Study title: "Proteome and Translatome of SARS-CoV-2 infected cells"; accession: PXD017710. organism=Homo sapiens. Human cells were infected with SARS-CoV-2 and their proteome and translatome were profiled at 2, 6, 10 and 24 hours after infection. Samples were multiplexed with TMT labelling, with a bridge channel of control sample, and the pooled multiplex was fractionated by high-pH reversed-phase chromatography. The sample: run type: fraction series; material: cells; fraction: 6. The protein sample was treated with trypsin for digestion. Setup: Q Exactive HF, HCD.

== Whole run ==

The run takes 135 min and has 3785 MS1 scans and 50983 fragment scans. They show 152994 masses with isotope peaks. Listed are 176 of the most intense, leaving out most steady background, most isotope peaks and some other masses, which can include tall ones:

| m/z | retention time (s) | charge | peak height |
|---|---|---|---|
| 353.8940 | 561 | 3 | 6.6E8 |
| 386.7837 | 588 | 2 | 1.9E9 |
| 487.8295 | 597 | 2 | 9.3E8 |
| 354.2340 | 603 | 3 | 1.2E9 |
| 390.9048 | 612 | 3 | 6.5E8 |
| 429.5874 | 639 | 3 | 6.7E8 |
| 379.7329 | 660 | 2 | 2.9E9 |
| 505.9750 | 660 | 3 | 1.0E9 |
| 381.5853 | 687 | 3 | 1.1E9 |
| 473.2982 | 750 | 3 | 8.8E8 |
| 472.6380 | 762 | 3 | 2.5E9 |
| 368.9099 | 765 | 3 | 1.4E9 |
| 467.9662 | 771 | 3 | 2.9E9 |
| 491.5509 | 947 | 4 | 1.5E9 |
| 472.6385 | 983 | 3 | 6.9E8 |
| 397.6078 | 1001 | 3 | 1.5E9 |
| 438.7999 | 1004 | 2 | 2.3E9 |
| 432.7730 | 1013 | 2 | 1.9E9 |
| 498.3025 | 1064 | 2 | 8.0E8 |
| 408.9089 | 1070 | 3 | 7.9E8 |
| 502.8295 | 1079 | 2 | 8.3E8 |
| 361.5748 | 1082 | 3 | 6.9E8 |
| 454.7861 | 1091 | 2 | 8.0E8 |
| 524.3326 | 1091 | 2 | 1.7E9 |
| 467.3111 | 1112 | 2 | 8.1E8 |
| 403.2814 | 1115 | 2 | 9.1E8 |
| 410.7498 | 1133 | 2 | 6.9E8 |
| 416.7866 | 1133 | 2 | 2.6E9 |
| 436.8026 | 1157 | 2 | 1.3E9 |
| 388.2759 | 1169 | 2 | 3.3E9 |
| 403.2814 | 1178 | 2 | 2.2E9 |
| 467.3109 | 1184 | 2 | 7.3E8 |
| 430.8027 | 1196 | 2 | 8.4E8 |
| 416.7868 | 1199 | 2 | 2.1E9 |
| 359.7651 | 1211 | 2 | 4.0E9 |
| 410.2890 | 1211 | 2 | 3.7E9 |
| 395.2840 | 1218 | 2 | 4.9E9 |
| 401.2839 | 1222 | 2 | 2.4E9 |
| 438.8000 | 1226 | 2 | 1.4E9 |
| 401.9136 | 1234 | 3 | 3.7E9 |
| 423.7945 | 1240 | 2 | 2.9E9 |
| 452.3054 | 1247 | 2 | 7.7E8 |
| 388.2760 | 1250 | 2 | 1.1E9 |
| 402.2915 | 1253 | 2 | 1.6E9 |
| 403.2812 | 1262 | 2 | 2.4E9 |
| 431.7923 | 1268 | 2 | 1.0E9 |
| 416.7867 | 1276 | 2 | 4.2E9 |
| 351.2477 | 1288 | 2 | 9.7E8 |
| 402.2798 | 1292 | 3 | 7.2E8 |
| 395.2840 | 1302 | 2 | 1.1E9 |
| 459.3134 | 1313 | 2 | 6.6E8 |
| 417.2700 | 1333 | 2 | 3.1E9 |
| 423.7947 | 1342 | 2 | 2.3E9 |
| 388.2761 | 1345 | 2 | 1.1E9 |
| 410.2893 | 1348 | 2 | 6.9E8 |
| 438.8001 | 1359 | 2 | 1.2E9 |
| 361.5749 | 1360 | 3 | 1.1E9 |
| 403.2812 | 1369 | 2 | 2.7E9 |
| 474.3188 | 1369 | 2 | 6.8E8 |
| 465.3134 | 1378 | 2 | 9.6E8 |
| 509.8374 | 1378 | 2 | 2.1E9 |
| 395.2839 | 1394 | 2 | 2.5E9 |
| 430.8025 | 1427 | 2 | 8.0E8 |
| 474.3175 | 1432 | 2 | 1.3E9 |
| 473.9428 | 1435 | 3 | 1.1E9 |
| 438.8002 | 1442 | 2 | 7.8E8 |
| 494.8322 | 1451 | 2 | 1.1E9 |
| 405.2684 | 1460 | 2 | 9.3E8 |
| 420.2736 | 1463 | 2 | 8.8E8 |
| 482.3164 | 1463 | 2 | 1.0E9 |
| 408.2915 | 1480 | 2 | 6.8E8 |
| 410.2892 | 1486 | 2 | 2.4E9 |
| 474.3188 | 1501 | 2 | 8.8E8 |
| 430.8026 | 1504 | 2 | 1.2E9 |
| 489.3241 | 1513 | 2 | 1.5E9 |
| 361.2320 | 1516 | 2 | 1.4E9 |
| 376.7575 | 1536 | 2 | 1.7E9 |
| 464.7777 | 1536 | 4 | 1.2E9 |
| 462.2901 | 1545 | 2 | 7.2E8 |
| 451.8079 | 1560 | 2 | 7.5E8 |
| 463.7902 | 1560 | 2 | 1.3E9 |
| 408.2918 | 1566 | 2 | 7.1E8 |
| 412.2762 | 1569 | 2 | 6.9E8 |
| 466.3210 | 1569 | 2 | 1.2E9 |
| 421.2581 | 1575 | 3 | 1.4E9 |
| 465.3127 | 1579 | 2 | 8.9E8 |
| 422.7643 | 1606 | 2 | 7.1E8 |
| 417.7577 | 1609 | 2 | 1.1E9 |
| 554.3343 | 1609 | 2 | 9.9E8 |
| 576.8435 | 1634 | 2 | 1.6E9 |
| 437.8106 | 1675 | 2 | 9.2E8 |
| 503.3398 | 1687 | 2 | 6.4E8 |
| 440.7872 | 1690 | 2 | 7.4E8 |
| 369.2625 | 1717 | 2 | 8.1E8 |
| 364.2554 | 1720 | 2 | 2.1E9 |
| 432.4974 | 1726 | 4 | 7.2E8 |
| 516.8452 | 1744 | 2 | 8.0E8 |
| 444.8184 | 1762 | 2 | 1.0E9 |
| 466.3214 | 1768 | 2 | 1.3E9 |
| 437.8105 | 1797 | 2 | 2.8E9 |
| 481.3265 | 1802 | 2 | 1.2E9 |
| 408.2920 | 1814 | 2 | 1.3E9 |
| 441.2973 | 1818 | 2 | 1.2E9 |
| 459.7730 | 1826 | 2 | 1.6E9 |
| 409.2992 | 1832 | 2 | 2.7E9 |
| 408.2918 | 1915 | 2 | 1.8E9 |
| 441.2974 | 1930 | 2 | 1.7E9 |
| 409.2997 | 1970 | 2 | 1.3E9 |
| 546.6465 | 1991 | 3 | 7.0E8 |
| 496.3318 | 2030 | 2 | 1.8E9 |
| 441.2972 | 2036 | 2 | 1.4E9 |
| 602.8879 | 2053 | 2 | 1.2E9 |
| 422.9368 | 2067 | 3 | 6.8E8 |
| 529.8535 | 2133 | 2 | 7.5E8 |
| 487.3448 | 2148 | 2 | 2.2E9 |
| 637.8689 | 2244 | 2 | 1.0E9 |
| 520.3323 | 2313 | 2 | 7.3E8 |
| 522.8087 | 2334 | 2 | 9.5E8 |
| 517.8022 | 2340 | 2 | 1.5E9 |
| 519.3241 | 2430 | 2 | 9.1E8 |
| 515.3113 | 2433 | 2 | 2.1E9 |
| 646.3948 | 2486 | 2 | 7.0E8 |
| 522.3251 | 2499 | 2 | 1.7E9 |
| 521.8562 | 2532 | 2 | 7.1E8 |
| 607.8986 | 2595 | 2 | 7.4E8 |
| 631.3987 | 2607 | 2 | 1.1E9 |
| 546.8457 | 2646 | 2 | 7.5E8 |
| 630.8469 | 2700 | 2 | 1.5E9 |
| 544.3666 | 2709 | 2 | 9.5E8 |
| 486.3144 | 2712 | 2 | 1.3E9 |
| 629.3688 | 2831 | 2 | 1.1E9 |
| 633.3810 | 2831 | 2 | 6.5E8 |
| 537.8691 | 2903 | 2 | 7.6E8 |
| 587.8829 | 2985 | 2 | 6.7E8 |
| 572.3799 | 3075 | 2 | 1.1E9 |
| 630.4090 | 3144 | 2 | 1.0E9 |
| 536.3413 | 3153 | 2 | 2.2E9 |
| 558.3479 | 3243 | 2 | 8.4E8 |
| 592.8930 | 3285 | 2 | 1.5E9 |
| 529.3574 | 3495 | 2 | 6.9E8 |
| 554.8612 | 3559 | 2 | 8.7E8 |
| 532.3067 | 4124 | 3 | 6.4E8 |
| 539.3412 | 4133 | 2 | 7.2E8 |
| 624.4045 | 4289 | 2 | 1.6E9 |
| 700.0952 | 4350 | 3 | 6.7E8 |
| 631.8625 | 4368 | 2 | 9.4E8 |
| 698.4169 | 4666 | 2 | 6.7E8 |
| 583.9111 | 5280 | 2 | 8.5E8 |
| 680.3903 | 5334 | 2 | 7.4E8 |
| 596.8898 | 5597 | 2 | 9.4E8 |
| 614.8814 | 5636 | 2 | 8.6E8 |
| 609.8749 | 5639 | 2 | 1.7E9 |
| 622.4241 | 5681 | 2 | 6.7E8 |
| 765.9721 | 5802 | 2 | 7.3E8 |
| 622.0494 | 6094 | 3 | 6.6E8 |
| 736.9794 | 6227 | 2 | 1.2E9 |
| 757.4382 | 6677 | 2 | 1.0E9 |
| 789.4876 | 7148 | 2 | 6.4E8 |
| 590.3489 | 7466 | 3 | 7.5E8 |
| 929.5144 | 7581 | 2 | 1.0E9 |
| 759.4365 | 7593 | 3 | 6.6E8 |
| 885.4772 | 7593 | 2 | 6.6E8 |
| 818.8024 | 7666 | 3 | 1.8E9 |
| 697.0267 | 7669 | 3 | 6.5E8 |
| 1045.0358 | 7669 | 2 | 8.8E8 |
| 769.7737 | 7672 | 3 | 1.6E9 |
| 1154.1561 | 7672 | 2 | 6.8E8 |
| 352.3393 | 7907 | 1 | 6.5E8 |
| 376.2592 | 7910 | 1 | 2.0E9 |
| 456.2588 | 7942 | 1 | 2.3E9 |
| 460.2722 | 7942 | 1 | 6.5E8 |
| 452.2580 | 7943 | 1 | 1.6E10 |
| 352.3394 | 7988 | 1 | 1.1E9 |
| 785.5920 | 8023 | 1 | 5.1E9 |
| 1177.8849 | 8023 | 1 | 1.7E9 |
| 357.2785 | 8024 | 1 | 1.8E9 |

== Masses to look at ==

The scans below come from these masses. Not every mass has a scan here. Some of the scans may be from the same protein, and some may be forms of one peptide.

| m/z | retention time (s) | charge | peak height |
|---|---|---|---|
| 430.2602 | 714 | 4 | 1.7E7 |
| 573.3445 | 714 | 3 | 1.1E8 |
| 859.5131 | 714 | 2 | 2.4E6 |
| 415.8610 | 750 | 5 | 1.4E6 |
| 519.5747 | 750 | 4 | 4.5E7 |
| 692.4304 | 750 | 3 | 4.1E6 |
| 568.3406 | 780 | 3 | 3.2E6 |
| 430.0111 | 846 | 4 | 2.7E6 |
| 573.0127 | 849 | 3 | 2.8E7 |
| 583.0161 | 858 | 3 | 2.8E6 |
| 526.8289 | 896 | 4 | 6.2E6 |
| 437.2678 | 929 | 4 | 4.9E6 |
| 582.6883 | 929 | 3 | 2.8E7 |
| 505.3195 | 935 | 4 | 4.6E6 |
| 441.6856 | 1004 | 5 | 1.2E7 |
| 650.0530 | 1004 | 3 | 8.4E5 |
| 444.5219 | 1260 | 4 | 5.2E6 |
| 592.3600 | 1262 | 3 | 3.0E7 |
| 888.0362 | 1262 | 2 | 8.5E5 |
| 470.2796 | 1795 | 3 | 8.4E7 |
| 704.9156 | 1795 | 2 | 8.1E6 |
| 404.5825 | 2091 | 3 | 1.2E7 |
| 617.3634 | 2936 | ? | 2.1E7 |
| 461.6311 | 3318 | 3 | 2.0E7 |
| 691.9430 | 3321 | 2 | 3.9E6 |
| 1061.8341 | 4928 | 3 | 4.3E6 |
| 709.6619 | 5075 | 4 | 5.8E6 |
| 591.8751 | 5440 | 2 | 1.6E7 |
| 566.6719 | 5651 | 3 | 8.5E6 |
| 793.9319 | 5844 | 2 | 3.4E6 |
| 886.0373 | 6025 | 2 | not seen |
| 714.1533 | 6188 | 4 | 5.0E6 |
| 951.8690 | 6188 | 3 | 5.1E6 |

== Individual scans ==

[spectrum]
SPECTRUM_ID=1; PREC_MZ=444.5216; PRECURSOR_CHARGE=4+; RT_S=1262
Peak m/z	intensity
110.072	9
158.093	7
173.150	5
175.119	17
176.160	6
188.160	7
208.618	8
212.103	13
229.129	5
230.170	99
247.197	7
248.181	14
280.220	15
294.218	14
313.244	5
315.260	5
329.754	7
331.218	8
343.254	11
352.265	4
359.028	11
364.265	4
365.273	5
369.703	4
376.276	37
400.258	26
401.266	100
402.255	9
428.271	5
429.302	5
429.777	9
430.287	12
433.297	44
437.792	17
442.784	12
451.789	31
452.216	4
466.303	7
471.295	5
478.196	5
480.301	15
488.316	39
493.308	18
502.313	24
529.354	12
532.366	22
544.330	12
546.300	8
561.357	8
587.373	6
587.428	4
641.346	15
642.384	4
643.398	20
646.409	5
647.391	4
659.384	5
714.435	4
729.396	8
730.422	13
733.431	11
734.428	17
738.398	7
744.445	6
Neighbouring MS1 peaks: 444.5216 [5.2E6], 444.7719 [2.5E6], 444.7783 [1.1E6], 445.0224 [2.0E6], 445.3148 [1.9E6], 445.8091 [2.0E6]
Possible sequences:
1) (tmt)-K(tmt)VDTTPNQGK(tmt)	0.99
Protein: Ribosome-binding protein 1 (RRBP1, Q9P2E9)
Fragment ions: 230.17 = tag ion; 294.22 = b1(2+); 376.28 = y1; 401.27 = b3(2+); 433.30 = y2; 442.78 = b4-H2O(2+); 451.79 = b4(2+); 493.31 = b5-H2O(2+); 502.31 = b5(2+); 544.33 = y3-NH3; 561.36 = y3; 587.43 = b1

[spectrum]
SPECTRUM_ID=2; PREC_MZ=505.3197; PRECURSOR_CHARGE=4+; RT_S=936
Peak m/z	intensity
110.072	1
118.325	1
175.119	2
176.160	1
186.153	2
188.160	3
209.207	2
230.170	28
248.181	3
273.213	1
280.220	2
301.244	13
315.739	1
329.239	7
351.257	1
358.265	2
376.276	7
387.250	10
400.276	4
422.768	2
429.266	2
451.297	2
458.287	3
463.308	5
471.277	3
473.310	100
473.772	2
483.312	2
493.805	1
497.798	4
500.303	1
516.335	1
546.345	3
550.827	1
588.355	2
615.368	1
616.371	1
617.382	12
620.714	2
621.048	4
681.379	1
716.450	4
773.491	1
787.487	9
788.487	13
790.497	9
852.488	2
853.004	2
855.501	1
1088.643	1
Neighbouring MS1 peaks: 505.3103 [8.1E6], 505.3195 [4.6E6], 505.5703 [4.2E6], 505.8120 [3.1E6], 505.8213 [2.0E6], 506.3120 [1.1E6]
Possible sequences:
1) (tmt)-K(tmt)ADAAANQGK(tmt)K(tmt)	0.90
Protein: Ribosome-binding protein 1 (RRBP1, Q9P2E9)
Fragment ions: 230.17 = tag ion; 358.27 = y1-H2O; 376.28 = y1; 387.25 = b3(2+); 422.77 = b4(2+); 451.30 = y4-NH3(2+); 458.29 = b5(2+); 493.81 = b6(2+); 550.83 = b7(2+); 773.49 = b3

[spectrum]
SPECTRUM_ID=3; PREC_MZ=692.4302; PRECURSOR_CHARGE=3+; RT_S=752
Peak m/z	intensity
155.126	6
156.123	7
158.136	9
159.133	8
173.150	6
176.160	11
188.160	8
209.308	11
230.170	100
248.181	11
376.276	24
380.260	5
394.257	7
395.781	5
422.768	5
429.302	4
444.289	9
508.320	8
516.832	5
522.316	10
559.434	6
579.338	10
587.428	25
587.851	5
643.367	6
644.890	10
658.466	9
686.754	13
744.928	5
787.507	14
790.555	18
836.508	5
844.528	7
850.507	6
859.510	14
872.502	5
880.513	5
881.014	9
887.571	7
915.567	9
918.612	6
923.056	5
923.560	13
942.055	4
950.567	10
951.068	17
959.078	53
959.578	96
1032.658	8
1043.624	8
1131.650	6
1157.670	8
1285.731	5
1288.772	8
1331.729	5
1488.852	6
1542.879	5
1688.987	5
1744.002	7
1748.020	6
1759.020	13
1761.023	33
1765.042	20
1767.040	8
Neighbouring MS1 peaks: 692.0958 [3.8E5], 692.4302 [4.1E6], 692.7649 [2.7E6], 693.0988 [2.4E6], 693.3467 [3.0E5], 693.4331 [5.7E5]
Possible sequences:
1) (tmt)-K(tmt)AEGAQNQGK(tmt)K(tmt)	0.99
Protein: Ribosome-binding protein 1 (RRBP1, Q9P2E9)
Fragment ions: 230.17 = tag ion; 376.28 = y1; 394.26 = b3(2+); 395.78 = y3(2+); 422.77 = b4(2+); 508.32 = y5-NH3(2+); 516.83 = y5(2+); 522.32 = b6(2+); 559.43 = a1; 579.34 = b7(2+); 587.43 = b1; 643.37 = b8(2+); 644.89 = y8(2+); 658.47 = b2; 686.75 = parent-NH3(3+); 744.93 = y10(2+); 787.51 = b3; 790.56 = y3; 844.53 = b4; 850.51 = b10(2+); 887.57 = a5; 915.57 = b5; 918.61 = y4; 1032.66 = y5; 1043.62 = b6; 1157.67 = b7; 1285.73 = b8; 1288.77 = y8; 1488.85 = y10

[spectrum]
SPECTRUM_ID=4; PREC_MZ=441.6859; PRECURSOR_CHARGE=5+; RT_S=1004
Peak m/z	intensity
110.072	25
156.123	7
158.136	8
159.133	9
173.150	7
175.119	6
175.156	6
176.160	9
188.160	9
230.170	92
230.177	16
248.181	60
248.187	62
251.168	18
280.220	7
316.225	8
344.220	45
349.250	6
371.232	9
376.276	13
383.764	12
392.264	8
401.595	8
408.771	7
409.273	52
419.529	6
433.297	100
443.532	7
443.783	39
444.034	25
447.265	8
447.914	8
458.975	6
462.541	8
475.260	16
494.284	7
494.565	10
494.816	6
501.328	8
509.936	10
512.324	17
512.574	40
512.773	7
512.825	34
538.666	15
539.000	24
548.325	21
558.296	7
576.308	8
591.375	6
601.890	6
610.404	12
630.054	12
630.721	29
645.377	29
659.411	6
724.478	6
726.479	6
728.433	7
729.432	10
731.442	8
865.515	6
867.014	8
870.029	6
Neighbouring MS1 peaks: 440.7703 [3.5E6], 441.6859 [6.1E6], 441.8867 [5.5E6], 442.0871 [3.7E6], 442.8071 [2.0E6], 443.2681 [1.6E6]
Possible sequences:
1) (tmt)-K(tmt)K(tmt)EEK(tmt)PN(deam)GK(tmt)	0.99
Protein: Ribosome-binding protein 1 (RRBP1, Q9P2E9)
Fragment ions: 230.17 = tag ion; 376.28 = y1; 401.60 = b4(3+); 433.30 = y2; 548.33 = y3; 591.38 = b7(3+); 601.89 = b4(2+); 645.38 = y4

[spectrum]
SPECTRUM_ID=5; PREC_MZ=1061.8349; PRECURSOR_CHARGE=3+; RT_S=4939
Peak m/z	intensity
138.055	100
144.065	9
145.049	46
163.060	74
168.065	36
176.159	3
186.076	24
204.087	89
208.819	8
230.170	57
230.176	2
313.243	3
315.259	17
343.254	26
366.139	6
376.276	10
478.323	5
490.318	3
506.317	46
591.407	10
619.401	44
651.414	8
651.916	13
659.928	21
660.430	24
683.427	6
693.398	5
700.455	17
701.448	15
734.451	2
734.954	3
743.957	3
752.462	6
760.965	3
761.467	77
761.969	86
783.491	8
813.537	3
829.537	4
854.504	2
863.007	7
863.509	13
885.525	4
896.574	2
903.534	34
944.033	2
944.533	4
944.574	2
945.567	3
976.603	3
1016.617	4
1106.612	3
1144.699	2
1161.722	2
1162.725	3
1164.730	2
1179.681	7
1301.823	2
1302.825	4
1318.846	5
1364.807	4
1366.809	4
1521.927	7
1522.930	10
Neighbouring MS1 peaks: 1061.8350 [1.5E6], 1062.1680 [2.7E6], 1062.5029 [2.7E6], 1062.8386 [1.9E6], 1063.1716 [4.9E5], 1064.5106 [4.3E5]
Possible sequences:
1) (tmt)-IYIPLN(HexNAc2Hex9)K(tmt)	0.90
Protein: Nicastrin (NCSTN, Q92542)
Fragment ions: 138.06 = HexNAc fragment oxonium; 144.07 = HexNAc fragment oxonium; 168.07 = HexNAc-2H2O oxonium; 186.08 = HexNAc-H2O oxonium; 204.09 = HexNAc oxonium; 230.17 = tag ion; 315.26 = a1; 343.25 = b1; 366.14 = HexHexNAc oxonium; 376.28 = y1; 478.32 = a2; 490.32 = y2; 506.32 = b2; 591.41 = a3; 619.40 = b3; 659.93 = Y0(2+); 660.43 = Y0(2+)+i; 683.43 = y4-NH3; 700.46 = y4; 761.47 = Y1(2+); 761.97 = Y1(2+)+i; 813.54 = y5; 829.54 = b5; 863.01 = Y2(2+); 863.51 = Y2(2+)+i; 944.03 = Y3(2+); 944.53 = Y3(2+)+i; 976.60 = y6; 1318.85 = Y0; 1521.93 = Y1; 1522.93 = Y1+i

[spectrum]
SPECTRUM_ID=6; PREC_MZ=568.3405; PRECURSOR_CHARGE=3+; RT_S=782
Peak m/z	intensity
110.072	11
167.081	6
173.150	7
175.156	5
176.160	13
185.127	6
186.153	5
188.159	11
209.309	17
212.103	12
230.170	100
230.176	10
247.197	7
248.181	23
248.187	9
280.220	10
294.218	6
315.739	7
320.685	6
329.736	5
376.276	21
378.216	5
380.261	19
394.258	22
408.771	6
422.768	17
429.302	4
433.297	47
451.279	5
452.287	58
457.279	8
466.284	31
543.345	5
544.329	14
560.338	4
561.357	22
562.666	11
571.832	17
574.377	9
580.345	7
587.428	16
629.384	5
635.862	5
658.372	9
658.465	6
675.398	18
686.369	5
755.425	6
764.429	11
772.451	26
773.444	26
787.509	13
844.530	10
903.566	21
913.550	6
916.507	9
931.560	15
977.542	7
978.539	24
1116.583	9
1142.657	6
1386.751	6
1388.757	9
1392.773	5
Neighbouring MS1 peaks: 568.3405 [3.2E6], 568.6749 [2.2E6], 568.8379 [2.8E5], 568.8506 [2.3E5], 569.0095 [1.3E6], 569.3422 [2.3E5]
Possible sequences:
1) (tmt)-K(tmt)AEGSPNQGK(tmt)	0.99
Protein: Ribosome-binding protein 1 (RRBP1, Q9P2E9)
Fragment ions: 212.10 = int. PN; 230.17 = tag ion; 294.22 = b1(2+); 329.74 = b2(2+); 376.28 = y1; 378.22 = y5-NH3(2+); 394.26 = b3(2+); 422.77 = b4(2+); 433.30 = y2; 457.28 = b5-H2O(2+); 466.28 = b5(2+); 543.35 = y3-H2O; 544.33 = y3-NH3; 561.36 = y3; 562.67 = parent-NH3(3+); 571.83 = b7(2+); 587.43 = b1; 635.86 = b8(2+); 658.37 = y4-NH3; 658.47 = b2; 675.40 = y4; 755.43 = y5-NH3; 772.45 = y5; 787.51 = b3; 844.53 = b4; 903.57 = a5; 913.55 = b5-H2O; 916.51 = y7; 931.56 = b5; 1116.58 = y9; 1142.66 = b7

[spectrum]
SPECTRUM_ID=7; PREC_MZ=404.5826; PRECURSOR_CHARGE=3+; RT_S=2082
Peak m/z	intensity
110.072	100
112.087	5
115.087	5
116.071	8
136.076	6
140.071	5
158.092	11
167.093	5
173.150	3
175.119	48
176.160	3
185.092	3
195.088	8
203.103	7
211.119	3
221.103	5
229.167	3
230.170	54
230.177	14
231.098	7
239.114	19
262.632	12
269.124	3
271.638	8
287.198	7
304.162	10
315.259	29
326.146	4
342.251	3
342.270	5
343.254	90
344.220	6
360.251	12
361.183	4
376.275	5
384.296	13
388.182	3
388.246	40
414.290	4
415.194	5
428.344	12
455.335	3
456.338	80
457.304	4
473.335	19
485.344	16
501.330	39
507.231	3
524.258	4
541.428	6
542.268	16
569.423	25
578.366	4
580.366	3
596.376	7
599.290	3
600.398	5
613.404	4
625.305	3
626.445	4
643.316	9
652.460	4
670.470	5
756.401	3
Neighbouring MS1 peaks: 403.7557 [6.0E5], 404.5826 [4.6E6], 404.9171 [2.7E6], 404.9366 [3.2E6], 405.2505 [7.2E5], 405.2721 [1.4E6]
Possible sequences:
1) (tmt)-LLLTHTER	0.99
Protein: Cell surface A33 antigen (GPA33, Q99795)
Fragment ions: 110.07 = imm(H); 112.09 = imm(R-NH3); 158.09 = y1-NH3; 175.12 = y1; 203.10 = int. TE-CO; 211.12 = int. TH-CO; 221.10 = int. TH-H2O; 230.17 = tag ion; 231.10 = int. TE; 239.11 = int. TH; 262.63 = y4-H2O(2+); 271.64 = y4(2+); 304.16 = y2; 315.26 = a1; 343.25 = b1; 388.18 = y3-NH3; 428.34 = a2; 456.34 = b2; 524.26 = y4-H2O; 541.43 = a3; 542.27 = y4; 569.42 = b3; 625.31 = y5-H2O; 643.32 = y5; 652.46 = b4-H2O; 670.47 = b4; 756.40 = y6

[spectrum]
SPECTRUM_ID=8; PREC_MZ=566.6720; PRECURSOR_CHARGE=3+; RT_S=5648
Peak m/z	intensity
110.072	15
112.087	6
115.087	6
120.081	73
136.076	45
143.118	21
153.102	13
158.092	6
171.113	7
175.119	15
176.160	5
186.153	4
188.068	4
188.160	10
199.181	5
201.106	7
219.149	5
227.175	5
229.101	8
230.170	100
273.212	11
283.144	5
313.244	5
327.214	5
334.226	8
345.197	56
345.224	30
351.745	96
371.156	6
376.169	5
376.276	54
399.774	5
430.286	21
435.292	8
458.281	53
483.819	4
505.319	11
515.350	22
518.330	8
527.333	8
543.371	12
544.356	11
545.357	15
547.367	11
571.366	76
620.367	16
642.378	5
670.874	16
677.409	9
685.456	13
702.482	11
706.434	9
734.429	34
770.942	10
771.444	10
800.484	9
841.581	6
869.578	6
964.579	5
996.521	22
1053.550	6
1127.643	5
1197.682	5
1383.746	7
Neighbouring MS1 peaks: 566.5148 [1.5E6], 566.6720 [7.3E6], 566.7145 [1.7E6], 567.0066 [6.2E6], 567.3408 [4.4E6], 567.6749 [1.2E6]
Possible sequences:
1) (tmt)-DLLYFDGLRK(tmt)	0.99
Protein: Plakophilin-3 (PKP3, Q9Y446)
Fragment ions: 112.09 = imm(R-NH3); 120.08 = imm(F); 136.08 = imm(Y); 143.12 = int. GL-CO; 171.11 = int. GL; 199.18 = int. LL-CO; 227.18 = int. LL; 230.17 = tag ion; 327.21 = int. GLR; 345.20 = b1; 351.75 = y4(2+); 376.28 = y1; 430.29 = a2; 458.28 = b2; 515.35 = y2-NH3; 543.37 = a3; 571.37 = b3; 677.41 = y9(2+); 685.46 = y4-NH3; 702.48 = y4; 706.43 = a4; 734.43 = b4; 800.48 = y5-NH3; 964.58 = y6; 996.52 = b6; 1053.55 = b7; 1127.64 = y7

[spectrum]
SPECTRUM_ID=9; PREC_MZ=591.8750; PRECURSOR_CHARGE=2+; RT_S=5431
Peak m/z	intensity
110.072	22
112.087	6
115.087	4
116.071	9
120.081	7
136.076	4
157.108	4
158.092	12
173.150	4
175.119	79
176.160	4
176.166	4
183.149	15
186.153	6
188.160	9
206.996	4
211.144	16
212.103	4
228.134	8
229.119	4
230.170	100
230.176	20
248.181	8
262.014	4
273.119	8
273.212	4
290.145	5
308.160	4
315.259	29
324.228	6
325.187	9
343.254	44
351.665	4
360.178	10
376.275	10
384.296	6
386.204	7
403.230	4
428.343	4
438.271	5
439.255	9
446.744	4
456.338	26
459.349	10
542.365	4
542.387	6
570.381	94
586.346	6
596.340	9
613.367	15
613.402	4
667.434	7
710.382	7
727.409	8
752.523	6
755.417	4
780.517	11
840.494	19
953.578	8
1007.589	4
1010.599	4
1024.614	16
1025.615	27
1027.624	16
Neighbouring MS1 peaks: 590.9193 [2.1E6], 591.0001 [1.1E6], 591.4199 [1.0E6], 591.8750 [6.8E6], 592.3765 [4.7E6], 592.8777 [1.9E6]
Possible sequences:
1) (tmt)-ILNPLLDR	0.99
Protein: Plakophilin-3 (PKP3, Q9Y446)
Fragment ions: 112.09 = imm(R-NH3); 157.11 = y1-H2O; 158.09 = y1-NH3; 175.12 = y1; 183.15 = int. PL-CO; 211.14 = int. PL; 212.10 = int. NP; 228.13 = int. LN; 229.12 = int. LD; 230.17 = tag ion; 273.12 = y2-NH3; 290.15 = y2; 315.26 = a1; 324.23 = int. PLL; 325.19 = int. LNP; 343.25 = b1; 386.20 = y3-NH3; 403.23 = y3; 428.34 = a2; 438.27 = int. LNPL; 439.26 = int. PLLD; 456.34 = b2; 542.39 = a3; 570.38 = b3; 596.34 = y5-NH3; 613.37 = y5; 667.43 = b4; 710.38 = y6-NH3; 727.41 = y6; 752.52 = a5; 780.52 = b5; 840.49 = y7

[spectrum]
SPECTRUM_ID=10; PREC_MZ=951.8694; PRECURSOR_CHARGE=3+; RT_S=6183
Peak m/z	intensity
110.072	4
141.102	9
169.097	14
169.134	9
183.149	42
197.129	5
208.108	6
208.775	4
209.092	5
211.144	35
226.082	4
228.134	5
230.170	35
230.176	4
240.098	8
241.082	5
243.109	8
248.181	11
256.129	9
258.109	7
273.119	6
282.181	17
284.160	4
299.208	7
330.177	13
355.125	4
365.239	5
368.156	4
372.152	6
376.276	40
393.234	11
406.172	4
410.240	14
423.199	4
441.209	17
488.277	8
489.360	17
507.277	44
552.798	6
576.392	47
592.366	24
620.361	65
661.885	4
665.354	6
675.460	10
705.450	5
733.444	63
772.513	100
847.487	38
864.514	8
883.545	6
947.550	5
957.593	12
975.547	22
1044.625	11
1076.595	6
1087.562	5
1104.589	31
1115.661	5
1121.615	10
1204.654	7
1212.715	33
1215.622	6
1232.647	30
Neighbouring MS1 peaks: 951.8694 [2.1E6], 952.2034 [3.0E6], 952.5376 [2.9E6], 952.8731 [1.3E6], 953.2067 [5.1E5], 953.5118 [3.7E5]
Possible sequences:
1) (tmt)-YNILNQEQPLAQPASGQPVSLK(tmt)	0.99
Protein: Cell surface A33 antigen (GPA33, Q99795)
Fragment ions: 141.10 = int. PA-CO; 169.10 = int. PA; 169.13 = int. PV-CO; 183.15 = int. PL-CO; 197.13 = int. PV; 211.14 = int. PL; 228.13 = int. NI; 230.17 = tag ion; 240.10 = int. QE-H2O; 243.11 = int. NQ; 256.13 = int. PAS; 258.11 = int. QE; 273.12 = int. SGQ; 282.18 = int. PLA; 284.16 = int. PVS; 365.24 = a1; 372.15 = int. NQE; 376.28 = y1; 393.23 = b1; 410.24 = int. QPLA; 441.21 = int. PASGQ; 489.36 = y2; 507.28 = b2; 576.39 = y3; 592.37 = a3; 620.36 = b3; 661.89 = y11-H2O(2+); 675.46 = y4; 705.45 = a4; 733.44 = b4; 772.51 = y5; 847.49 = b5; 883.55 = y6-NH3; 947.55 = a6; 957.59 = y7; 975.55 = b6; 1044.63 = y8; 1076.60 = a7; 1087.56 = b7-NH3; 1104.59 = b7; 1115.66 = y9; 1204.65 = a8; 1212.72 = y10; 1215.62 = b8-NH3; 1232.65 = b8

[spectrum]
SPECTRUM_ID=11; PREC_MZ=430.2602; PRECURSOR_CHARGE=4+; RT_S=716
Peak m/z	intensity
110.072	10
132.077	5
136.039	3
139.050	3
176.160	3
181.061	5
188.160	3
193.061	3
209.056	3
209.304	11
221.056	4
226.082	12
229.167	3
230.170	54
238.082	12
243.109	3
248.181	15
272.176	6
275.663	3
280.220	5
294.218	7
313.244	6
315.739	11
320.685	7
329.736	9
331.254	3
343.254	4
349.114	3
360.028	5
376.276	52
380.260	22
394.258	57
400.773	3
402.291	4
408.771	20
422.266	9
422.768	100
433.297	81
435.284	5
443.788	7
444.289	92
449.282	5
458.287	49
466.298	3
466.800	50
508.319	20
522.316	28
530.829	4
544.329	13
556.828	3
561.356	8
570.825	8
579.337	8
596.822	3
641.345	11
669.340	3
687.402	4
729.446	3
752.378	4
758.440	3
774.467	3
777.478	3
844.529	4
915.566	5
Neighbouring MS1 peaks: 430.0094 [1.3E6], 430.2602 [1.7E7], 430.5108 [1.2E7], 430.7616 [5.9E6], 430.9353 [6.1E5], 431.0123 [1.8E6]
Relative to scan 3, the neutral mass is about 357.26 Da lighter. The peaks in common include scan 3's b3(2+), b4, b4(2+), b5, b6(2+), b7(2+) and y1. Moved by the same mass: that scan's y3 to 433.30 (y2 here), y4 to 561.36 (y3 here).
Possible sequences:
1) (tmt)-K(tmt)AEGAQNQGK(tmt)	0.99
Protein: Ribosome-binding protein 1 (RRBP1, Q9P2E9)
Fragment ions: 230.17 = tag ion; 243.11 = int. QN; 294.22 = b1(2+); 329.74 = b2(2+); 376.28 = y1; 394.26 = b3(2+); 422.77 = b4(2+); 433.30 = y2; 449.28 = b5-H2O(2+); 458.29 = b5(2+); 522.32 = b6(2+); 544.33 = y3-NH3; 561.36 = y3; 570.83 = b7-NH3(2+); 579.34 = b7(2+); 844.53 = b4; 915.57 = b5

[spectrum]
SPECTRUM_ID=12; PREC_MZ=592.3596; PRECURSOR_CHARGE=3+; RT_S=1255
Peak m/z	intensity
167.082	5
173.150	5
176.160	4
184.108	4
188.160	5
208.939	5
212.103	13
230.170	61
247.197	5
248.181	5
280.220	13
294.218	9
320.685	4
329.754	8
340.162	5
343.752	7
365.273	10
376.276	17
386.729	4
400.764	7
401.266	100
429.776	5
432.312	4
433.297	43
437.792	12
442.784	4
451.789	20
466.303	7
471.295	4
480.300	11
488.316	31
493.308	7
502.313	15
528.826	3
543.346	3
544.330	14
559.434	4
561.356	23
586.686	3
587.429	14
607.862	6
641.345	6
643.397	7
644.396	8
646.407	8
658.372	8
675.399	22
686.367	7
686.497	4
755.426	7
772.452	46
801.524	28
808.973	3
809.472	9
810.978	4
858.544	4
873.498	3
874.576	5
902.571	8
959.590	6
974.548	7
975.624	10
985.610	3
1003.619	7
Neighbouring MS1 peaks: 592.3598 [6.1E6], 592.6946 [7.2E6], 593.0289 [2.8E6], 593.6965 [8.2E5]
Same neutral mass as scan 1, in a different charge state and at about the same time. Recurring here: scan 1's b1, b1(2+), b3(2+), b4(2+), b5(2+), y1, y2 and y3.
Possible sequences:
1) (tmt)-K(tmt)VDTTPNQGK(tmt)	0.99
Protein: Ribosome-binding protein 1 (RRBP1, Q9P2E9)
Fragment ions: 184.11 = int. PN-CO; 212.10 = int. PN; 230.17 = tag ion; 294.22 = b1(2+); 340.16 = int. PNQ; 343.75 = b2(2+); 376.28 = y1; 386.73 = y5(2+); 401.27 = b3(2+); 433.30 = y2; 442.78 = b4-H2O(2+); 451.79 = b4(2+); 493.31 = b5-H2O(2+); 502.31 = b5(2+); 543.35 = y3-H2O; 544.33 = y3-NH3; 559.43 = a1; 561.36 = y3; 586.69 = parent-NH3(3+); 587.43 = b1; 607.86 = b7(2+); 658.37 = y4-NH3; 675.40 = y4; 686.50 = b2; 755.43 = y5-NH3; 772.45 = y5; 801.52 = b3; 873.50 = y6; 874.58 = a4; 902.57 = b4; 974.55 = y7; 975.62 = a5; 985.61 = b5-H2O; 1003.62 = b5

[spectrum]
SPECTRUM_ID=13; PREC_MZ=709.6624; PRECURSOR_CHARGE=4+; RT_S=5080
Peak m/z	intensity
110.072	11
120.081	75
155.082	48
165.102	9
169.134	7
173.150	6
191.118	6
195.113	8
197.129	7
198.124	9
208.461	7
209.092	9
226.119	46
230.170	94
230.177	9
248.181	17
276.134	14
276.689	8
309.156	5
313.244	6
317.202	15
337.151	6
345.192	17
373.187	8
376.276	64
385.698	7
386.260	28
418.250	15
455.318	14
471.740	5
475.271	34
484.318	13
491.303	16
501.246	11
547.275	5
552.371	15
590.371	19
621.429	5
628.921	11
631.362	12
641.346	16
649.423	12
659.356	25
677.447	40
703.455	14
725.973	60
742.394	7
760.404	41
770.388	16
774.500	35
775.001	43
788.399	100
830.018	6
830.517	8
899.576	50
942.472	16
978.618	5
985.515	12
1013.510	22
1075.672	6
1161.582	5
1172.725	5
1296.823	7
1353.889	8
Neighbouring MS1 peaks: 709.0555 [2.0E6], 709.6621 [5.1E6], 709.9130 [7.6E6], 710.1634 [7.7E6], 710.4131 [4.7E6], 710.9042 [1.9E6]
Possible sequences: not identified

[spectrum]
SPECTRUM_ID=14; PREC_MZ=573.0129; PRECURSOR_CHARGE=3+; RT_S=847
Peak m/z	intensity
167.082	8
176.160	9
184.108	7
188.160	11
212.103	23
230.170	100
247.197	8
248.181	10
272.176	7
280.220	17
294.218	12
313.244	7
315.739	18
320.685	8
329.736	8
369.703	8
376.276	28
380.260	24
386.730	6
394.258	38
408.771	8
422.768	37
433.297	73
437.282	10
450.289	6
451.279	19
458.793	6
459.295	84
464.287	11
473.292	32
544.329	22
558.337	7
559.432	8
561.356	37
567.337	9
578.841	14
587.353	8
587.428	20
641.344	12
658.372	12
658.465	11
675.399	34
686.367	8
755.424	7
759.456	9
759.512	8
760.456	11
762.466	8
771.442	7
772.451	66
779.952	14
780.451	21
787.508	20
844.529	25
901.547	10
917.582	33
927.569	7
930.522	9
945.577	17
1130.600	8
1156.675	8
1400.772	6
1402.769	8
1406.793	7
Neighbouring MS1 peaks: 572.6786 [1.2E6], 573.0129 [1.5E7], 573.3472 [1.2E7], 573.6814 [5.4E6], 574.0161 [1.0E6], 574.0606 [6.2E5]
Possible sequences:
1) (tmt)-K(tmt)AEGTPNQGK(tmt)	0.99
Protein: Ribosome-binding protein 1 (RRBP1, Q9P2E9)
Fragment ions: 184.11 = int. PN-CO; 212.10 = int. PN; 230.17 = tag ion; 294.22 = b1(2+); 329.74 = b2(2+); 376.28 = y1; 386.73 = y5(2+); 394.26 = b3(2+); 422.77 = b4(2+); 433.30 = y2; 464.29 = b5-H2O(2+); 473.29 = b5(2+); 544.33 = y3-NH3; 559.43 = a1; 561.36 = y3; 567.34 = parent-NH3(3+); 578.84 = b7(2+); 587.43 = b1; 658.37 = y4-NH3; 658.47 = b2; 675.40 = y4; 755.42 = y5-NH3; 759.51 = a3; 772.45 = y5; 787.51 = b3; 844.53 = b4; 917.58 = a5; 927.57 = b5-H2O; 930.52 = y7; 945.58 = b5; 1130.60 = y9; 1156.68 = b7

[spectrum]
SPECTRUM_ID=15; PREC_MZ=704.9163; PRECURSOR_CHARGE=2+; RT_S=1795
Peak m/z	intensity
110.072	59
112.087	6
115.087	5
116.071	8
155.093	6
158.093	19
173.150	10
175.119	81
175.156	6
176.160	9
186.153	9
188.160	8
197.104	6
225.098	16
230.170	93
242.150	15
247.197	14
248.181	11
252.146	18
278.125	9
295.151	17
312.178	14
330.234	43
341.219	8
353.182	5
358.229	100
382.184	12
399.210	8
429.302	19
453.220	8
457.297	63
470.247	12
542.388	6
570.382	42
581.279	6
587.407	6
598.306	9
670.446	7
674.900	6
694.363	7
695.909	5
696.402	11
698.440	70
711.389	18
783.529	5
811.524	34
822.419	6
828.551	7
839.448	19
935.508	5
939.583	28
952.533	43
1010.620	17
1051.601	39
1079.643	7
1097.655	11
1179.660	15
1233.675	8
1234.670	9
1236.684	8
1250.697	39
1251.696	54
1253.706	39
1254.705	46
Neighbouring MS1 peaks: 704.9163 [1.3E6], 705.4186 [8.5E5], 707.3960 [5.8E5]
Possible sequences:
1) (tmt)-QVLQLQASHR	0.99
Protein: Ribosome-binding protein 1 (RRBP1, Q9P2E9)
Fragment ions: 110.07 = imm(H); 112.09 = imm(R-NH3); 158.09 = y1-NH3; 175.12 = y1; 197.10 = int. SH-CO; 225.10 = int. SH; 230.17 = tag ion; 242.15 = int. LQ; 295.15 = y2-NH3; 312.18 = y2; 330.23 = a1; 341.22 = int. VLQ; 358.23 = b1; 382.18 = y3-NH3; 399.21 = y3; 429.30 = a2; 453.22 = y4-NH3; 457.30 = b2; 470.25 = y4; 542.39 = a3; 570.38 = b3; 581.28 = y5-NH3; 598.31 = y5; 670.45 = a4; 694.36 = y6-NH3; 695.91 = parent-H2O(2+); 696.40 = parent-NH3(2+); 698.44 = b4; 711.39 = y6; 783.53 = a5; 811.52 = b5; 822.42 = y7-NH3; 839.45 = y7; 935.51 = y8-NH3; 939.58 = b6; 952.53 = y8; 1010.62 = b7; 1051.60 = y9; 1079.64 = b8-H2O; 1097.66 = b8

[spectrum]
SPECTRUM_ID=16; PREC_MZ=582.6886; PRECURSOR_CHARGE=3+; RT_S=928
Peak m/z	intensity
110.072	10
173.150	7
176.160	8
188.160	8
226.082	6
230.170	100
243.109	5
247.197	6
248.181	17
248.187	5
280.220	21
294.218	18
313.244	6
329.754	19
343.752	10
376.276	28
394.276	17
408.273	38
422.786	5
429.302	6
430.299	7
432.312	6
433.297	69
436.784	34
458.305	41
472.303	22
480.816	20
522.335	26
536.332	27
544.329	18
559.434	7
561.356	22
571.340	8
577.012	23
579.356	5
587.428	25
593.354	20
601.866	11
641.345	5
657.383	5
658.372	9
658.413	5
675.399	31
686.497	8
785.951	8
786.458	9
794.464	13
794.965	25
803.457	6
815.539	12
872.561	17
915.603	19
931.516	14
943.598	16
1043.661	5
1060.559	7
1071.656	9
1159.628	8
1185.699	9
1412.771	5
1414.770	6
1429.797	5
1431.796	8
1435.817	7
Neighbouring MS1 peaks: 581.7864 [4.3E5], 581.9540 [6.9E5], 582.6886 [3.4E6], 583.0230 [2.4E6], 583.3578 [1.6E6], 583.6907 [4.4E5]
Possible sequences:
1) (tmt)-K(tmt)VEGAQNQGK(tmt)	0.99
Protein: Ribosome-binding protein 1 (RRBP1, Q9P2E9)
Fragment ions: 230.17 = tag ion; 243.11 = int. QN; 294.22 = b1(2+); 343.75 = b2(2+); 376.28 = y1; 408.27 = b3(2+); 433.30 = y2; 436.78 = b4(2+); 472.30 = b5(2+); 536.33 = b6(2+); 544.33 = y3-NH3; 559.43 = a1; 561.36 = y3; 577.01 = parent-NH3(3+); 587.43 = b1; 593.35 = b7(2+); 657.38 = b8(2+); 658.37 = y4-NH3; 675.40 = y4; 686.50 = b2; 803.46 = y5; 815.54 = b3; 872.56 = b4; 915.60 = a5; 931.52 = y7; 943.60 = b5; 1043.66 = a6; 1060.56 = y8; 1071.66 = b6; 1159.63 = y9; 1185.70 = b7

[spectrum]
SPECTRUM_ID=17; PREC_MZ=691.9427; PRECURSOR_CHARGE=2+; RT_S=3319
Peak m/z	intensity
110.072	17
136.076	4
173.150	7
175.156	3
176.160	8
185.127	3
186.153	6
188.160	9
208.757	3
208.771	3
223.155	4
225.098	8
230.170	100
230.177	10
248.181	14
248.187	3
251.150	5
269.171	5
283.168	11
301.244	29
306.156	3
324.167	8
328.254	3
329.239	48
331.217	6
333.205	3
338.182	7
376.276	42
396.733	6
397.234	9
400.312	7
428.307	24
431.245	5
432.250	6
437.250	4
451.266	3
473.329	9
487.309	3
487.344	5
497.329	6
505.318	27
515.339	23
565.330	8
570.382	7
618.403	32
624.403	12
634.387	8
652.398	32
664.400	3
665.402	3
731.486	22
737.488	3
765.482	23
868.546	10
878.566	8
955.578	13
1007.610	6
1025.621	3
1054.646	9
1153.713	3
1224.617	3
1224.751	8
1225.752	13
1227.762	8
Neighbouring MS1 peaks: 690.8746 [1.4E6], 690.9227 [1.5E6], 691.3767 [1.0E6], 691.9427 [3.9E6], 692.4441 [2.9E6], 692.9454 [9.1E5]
Possible sequences:
1) (tmt)-VVSHLIEK(tmt)	0.99
Protein: Plakophilin-3 (PKP3, Q9Y446)
Fragment ions: 110.07 = imm(H); 223.16 = int. HL-CO; 225.10 = int. SH; 230.17 = tag ion; 251.15 = int. HL; 301.24 = a1; 306.16 = int. VSH-H2O; 324.17 = int. VSH; 329.24 = b1; 338.18 = int. SHL; 376.28 = y1; 400.31 = a2; 428.31 = b2; 437.25 = int. VSHL; 451.27 = int. SHLI; 487.31 = y2-H2O; 487.34 = a3; 497.33 = b3-H2O; 505.32 = y2; 515.34 = b3; 618.40 = y3; 624.40 = a4; 634.39 = b4-H2O; 652.40 = b4; 731.49 = y4; 737.49 = a5; 765.48 = b5; 868.55 = y5; 878.57 = b6; 955.58 = y6; 1007.61 = b7; 1054.65 = y7

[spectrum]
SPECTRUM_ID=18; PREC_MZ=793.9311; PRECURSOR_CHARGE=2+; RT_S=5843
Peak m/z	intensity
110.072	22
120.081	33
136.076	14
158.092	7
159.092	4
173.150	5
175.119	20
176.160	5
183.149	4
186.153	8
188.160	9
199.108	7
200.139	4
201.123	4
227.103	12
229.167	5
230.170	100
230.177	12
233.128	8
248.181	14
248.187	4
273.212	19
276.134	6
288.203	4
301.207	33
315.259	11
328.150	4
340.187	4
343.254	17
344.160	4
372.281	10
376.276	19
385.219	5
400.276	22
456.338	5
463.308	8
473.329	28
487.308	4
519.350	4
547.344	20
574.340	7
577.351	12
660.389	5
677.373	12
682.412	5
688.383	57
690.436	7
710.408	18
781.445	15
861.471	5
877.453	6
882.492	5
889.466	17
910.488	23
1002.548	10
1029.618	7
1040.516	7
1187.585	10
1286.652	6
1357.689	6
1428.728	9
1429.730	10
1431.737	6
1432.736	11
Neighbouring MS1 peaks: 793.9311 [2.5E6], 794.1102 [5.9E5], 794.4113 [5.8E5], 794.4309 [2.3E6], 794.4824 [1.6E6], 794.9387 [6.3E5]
Possible sequences:
1) (tmt)-AVFYAEFQNIR	0.99
Protein: Transmembrane protein 87A (TMEM87A, Q8NBN3)
Fragment ions: 120.08 = imm(F); 136.08 = imm(Y); 158.09 = y1-NH3; 175.12 = y1; 230.17 = tag ion; 273.21 = a1; 288.20 = y2; 301.21 = b1; 372.28 = a2; 385.22 = y3-NH3; 400.28 = b2; 519.35 = a3; 547.34 = b3; 677.37 = y5; 682.41 = a4; 710.41 = b4; 781.45 = b5; 877.45 = y7; 882.49 = a6; 910.49 = b6; 1040.52 = y8; 1187.59 = y9; 1286.65 = y10

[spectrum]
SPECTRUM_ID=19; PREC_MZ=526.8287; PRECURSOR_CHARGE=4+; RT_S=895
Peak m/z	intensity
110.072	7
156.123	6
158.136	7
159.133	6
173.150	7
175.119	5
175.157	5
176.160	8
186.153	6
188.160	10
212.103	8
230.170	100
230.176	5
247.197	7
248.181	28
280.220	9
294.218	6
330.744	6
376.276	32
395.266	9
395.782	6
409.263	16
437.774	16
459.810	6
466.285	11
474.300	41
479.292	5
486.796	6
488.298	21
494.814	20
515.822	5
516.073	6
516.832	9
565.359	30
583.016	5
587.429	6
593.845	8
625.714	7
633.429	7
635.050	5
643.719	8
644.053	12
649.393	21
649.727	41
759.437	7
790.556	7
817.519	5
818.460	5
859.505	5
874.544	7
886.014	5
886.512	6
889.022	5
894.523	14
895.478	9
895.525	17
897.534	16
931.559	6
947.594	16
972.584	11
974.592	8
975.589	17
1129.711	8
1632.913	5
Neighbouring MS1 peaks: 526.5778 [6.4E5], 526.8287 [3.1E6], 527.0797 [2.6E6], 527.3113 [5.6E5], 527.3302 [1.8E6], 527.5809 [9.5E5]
Possible sequences:
1) (tmt)-K(tmt)TEGTPNQGK(tmt)K(tmt)	0.99
Protein: Ribosome-binding protein 1 (RRBP1, Q9P2E9)
Fragment ions: 230.17 = tag ion; 294.22 = b1(2+); 376.28 = y1; 395.78 = y3(2+); 409.26 = b3(2+); 437.77 = b4(2+); 459.81 = y4(2+); 479.29 = b5-H2O(2+); 488.30 = b5(2+); 516.83 = y5(2+); 565.36 = y6(2+); 587.43 = b1; 593.85 = b7(2+); 759.44 = y10(2+); 790.56 = y3; 817.52 = b3; 874.54 = b4; 947.59 = a5; 975.59 = b5; 1129.71 = y6

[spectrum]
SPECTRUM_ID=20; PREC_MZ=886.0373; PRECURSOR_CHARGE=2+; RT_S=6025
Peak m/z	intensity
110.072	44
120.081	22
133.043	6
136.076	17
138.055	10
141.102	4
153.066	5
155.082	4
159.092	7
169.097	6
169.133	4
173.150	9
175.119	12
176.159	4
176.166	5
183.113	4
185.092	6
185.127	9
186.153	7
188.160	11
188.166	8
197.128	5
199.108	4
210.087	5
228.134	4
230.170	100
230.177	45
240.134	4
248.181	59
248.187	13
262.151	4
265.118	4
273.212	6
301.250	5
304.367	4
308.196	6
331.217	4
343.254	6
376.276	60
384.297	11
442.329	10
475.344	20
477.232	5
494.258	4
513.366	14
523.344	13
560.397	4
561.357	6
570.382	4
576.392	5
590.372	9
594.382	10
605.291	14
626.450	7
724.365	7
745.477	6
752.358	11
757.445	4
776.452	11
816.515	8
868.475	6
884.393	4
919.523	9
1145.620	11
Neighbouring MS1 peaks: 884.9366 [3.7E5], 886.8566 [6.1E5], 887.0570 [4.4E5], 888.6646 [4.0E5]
Possible sequences: no reliable match

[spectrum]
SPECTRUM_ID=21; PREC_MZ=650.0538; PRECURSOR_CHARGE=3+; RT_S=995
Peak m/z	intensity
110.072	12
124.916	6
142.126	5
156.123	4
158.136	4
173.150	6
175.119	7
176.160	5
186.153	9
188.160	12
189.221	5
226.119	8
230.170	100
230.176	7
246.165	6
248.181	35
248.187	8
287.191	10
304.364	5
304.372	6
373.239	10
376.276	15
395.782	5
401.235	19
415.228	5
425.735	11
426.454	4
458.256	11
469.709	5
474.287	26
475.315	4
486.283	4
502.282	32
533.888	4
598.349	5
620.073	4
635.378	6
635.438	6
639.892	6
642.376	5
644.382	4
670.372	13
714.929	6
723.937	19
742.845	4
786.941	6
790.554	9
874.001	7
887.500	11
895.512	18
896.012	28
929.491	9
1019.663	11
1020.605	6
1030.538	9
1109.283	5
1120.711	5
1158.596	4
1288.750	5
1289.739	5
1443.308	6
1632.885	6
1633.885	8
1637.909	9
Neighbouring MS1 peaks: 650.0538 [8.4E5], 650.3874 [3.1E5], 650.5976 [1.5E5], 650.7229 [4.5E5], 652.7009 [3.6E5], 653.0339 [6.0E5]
Possible sequences:
1) (tmt)-GNTPATGTTQGK(tmt)K(tmt)	0.99
Protein: Ribosome-binding protein 1 (RRBP1, Q9P2E9)
Fragment ions: 230.17 = tag ion; 287.19 = b1; 373.24 = a2; 376.28 = y1; 395.78 = y3(2+); 401.24 = b2; 474.29 = a3; 502.28 = b3; 639.89 = y8(2+); 642.38 = a5; 644.38 = parent-NH3(3+); 670.37 = b5; 714.93 = y10-H2O(2+); 723.94 = y10(2+); 786.94 = b12(2+); 790.55 = y3; 929.49 = b8; 1019.66 = y5; 1030.54 = b9; 1120.71 = y6; 1158.60 = b10

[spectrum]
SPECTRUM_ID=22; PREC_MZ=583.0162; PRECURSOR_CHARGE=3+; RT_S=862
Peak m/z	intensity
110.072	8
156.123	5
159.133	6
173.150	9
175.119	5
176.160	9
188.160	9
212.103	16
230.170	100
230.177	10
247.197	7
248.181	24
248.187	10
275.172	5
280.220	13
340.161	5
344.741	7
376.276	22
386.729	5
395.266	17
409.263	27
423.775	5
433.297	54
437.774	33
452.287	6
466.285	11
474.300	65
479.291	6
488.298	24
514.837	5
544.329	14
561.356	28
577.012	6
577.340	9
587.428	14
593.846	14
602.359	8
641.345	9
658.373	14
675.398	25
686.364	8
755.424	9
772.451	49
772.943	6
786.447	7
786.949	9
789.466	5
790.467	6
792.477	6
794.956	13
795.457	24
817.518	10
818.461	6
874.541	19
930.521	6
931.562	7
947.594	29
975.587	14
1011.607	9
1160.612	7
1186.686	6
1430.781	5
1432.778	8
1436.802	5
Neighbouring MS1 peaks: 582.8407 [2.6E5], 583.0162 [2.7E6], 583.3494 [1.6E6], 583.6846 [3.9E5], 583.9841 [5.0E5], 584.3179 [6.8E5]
Against scan 19, the neutral mass is about 357.26 Da lighter. Shared peaks include scan 19's b3, b3(2+), b4, b4(2+), b5, b5(2+), b7(2+) and y1. Shifted by that mass, divided by the ion's charge: that scan's y3 to 433.30 (y2 here), y6 to 772.45 (y5 here), y6(2+) to 386.73 (y5(2+) here).
Possible sequences:
1) (tmt)-K(tmt)TEGTPNQGK(tmt)	0.99
Protein: Ribosome-binding protein 1 (RRBP1, Q9P2E9)
Fragment ions: 212.10 = int. PN; 230.17 = tag ion; 340.16 = int. PNQ; 344.74 = b2(2+); 376.28 = y1; 386.73 = y5(2+); 409.26 = b3(2+); 433.30 = y2; 437.77 = b4(2+); 479.29 = b5-H2O(2+); 488.30 = b5(2+); 544.33 = y3-NH3; 561.36 = y3; 577.01 = parent-H2O(3+); 577.34 = parent-NH3(3+); 587.43 = b1; 593.85 = b7(2+); 658.37 = y4-NH3; 675.40 = y4; 755.42 = y5-NH3; 772.45 = y5; 817.52 = b3; 874.54 = b4; 930.52 = y7; 947.59 = a5; 975.59 = b5; 1160.61 = y9; 1186.69 = b7

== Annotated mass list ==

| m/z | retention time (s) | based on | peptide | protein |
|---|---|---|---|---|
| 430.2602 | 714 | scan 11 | (tmt)-K(tmt)AEGAQNQGK(tmt) | RRBP1 |
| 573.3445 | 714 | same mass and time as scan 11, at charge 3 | (tmt)-K(tmt)AEGAQNQGK(tmt) | RRBP1 |
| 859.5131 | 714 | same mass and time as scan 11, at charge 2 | (tmt)-K(tmt)AEGAQNQGK(tmt) | RRBP1 |
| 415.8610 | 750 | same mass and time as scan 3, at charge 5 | (tmt)-K(tmt)AEGAQNQGK(tmt)K(tmt) | RRBP1 |
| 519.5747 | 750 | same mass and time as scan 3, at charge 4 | (tmt)-K(tmt)AEGAQNQGK(tmt)K(tmt) | RRBP1 |
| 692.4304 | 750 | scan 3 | (tmt)-K(tmt)AEGAQNQGK(tmt)K(tmt) | RRBP1 |
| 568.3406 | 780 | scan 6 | (tmt)-K(tmt)AEGSPNQGK(tmt) | RRBP1 |
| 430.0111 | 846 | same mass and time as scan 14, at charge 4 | (tmt)-K(tmt)AEGTPNQGK(tmt) | RRBP1 |
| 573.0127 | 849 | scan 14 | (tmt)-K(tmt)AEGTPNQGK(tmt) | RRBP1 |
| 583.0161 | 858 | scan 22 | (tmt)-K(tmt)TEGTPNQGK(tmt) | RRBP1 |
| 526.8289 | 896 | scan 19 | (tmt)-K(tmt)TEGTPNQGK(tmt)K(tmt) | RRBP1 |
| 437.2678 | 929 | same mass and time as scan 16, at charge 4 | (tmt)-K(tmt)VEGAQNQGK(tmt) | RRBP1 |
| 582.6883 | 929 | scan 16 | (tmt)-K(tmt)VEGAQNQGK(tmt) | RRBP1 |
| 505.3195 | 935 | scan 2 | (tmt)-K(tmt)ADAAANQGK(tmt)K(tmt) | RRBP1 |
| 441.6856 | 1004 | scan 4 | (tmt)-K(tmt)K(tmt)EEK(tmt)PN(deam)GK(tmt) | RRBP1 |
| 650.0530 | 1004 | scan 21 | (tmt)-GNTPATGTTQGK(tmt)K(tmt) | RRBP1 |
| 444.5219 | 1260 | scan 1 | (tmt)-K(tmt)VDTTPNQGK(tmt) | RRBP1 |
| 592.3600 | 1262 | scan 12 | (tmt)-K(tmt)VDTTPNQGK(tmt) | RRBP1 |
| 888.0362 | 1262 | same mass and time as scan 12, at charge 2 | (tmt)-K(tmt)VDTTPNQGK(tmt) | RRBP1 |
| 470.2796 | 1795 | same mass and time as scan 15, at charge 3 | (tmt)-QVLQLQASHR | RRBP1 |
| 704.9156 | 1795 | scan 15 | (tmt)-QVLQLQASHR | RRBP1 |
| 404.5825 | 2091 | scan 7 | (tmt)-LLLTHTER | GPA33 |
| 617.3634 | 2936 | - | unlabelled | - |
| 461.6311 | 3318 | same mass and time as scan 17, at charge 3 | (tmt)-VVSHLIEK(tmt) | PKP3 |
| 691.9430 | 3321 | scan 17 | (tmt)-VVSHLIEK(tmt) | PKP3 |
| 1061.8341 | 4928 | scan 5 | (tmt)-IYIPLN(HexNAc2Hex9)K(tmt) | NCSTN |
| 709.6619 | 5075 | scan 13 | unlabelled | - |
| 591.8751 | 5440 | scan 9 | (tmt)-ILNPLLDR | PKP3 |
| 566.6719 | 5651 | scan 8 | (tmt)-DLLYFDGLRK(tmt) | PKP3 |
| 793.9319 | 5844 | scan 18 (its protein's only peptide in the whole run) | (tmt)-AVFYAEFQNIR | TMEM87A (rests on one peptide) |
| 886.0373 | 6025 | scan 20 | unlabelled | - |
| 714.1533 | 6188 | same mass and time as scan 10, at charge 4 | (tmt)-YNILNQEQPLAQPASGQPVSLK(tmt) | GPA33 |
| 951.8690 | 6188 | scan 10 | (tmt)-YNILNQEQPLAQPASGQPVSLK(tmt) | GPA33 |

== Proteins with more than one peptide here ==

- Scans 1, 2, 3, 4, 6, 11, 12, 14, 15, 16, 19, 21 and 22: 12 peptides of Ribosome-binding protein 1 (RRBP1, Q9P2E9). These scans cover residues 74-82, 189-201, 221-241, 261-280, 301-310, 579-599 and 865-874 of its 1410 residues.
- Scans 7 and 10: 2 peptides of Cell surface A33 antigen (GPA33, Q99795). These scans cover residues 61-68 and 178-199 of its 319 residues.
- Scans 8, 9 and 17: 3 peptides of Plakophilin-3 (PKP3, Q9Y446). These scans cover residues 656-663, 696-703 and 738-747 of its 797 residues.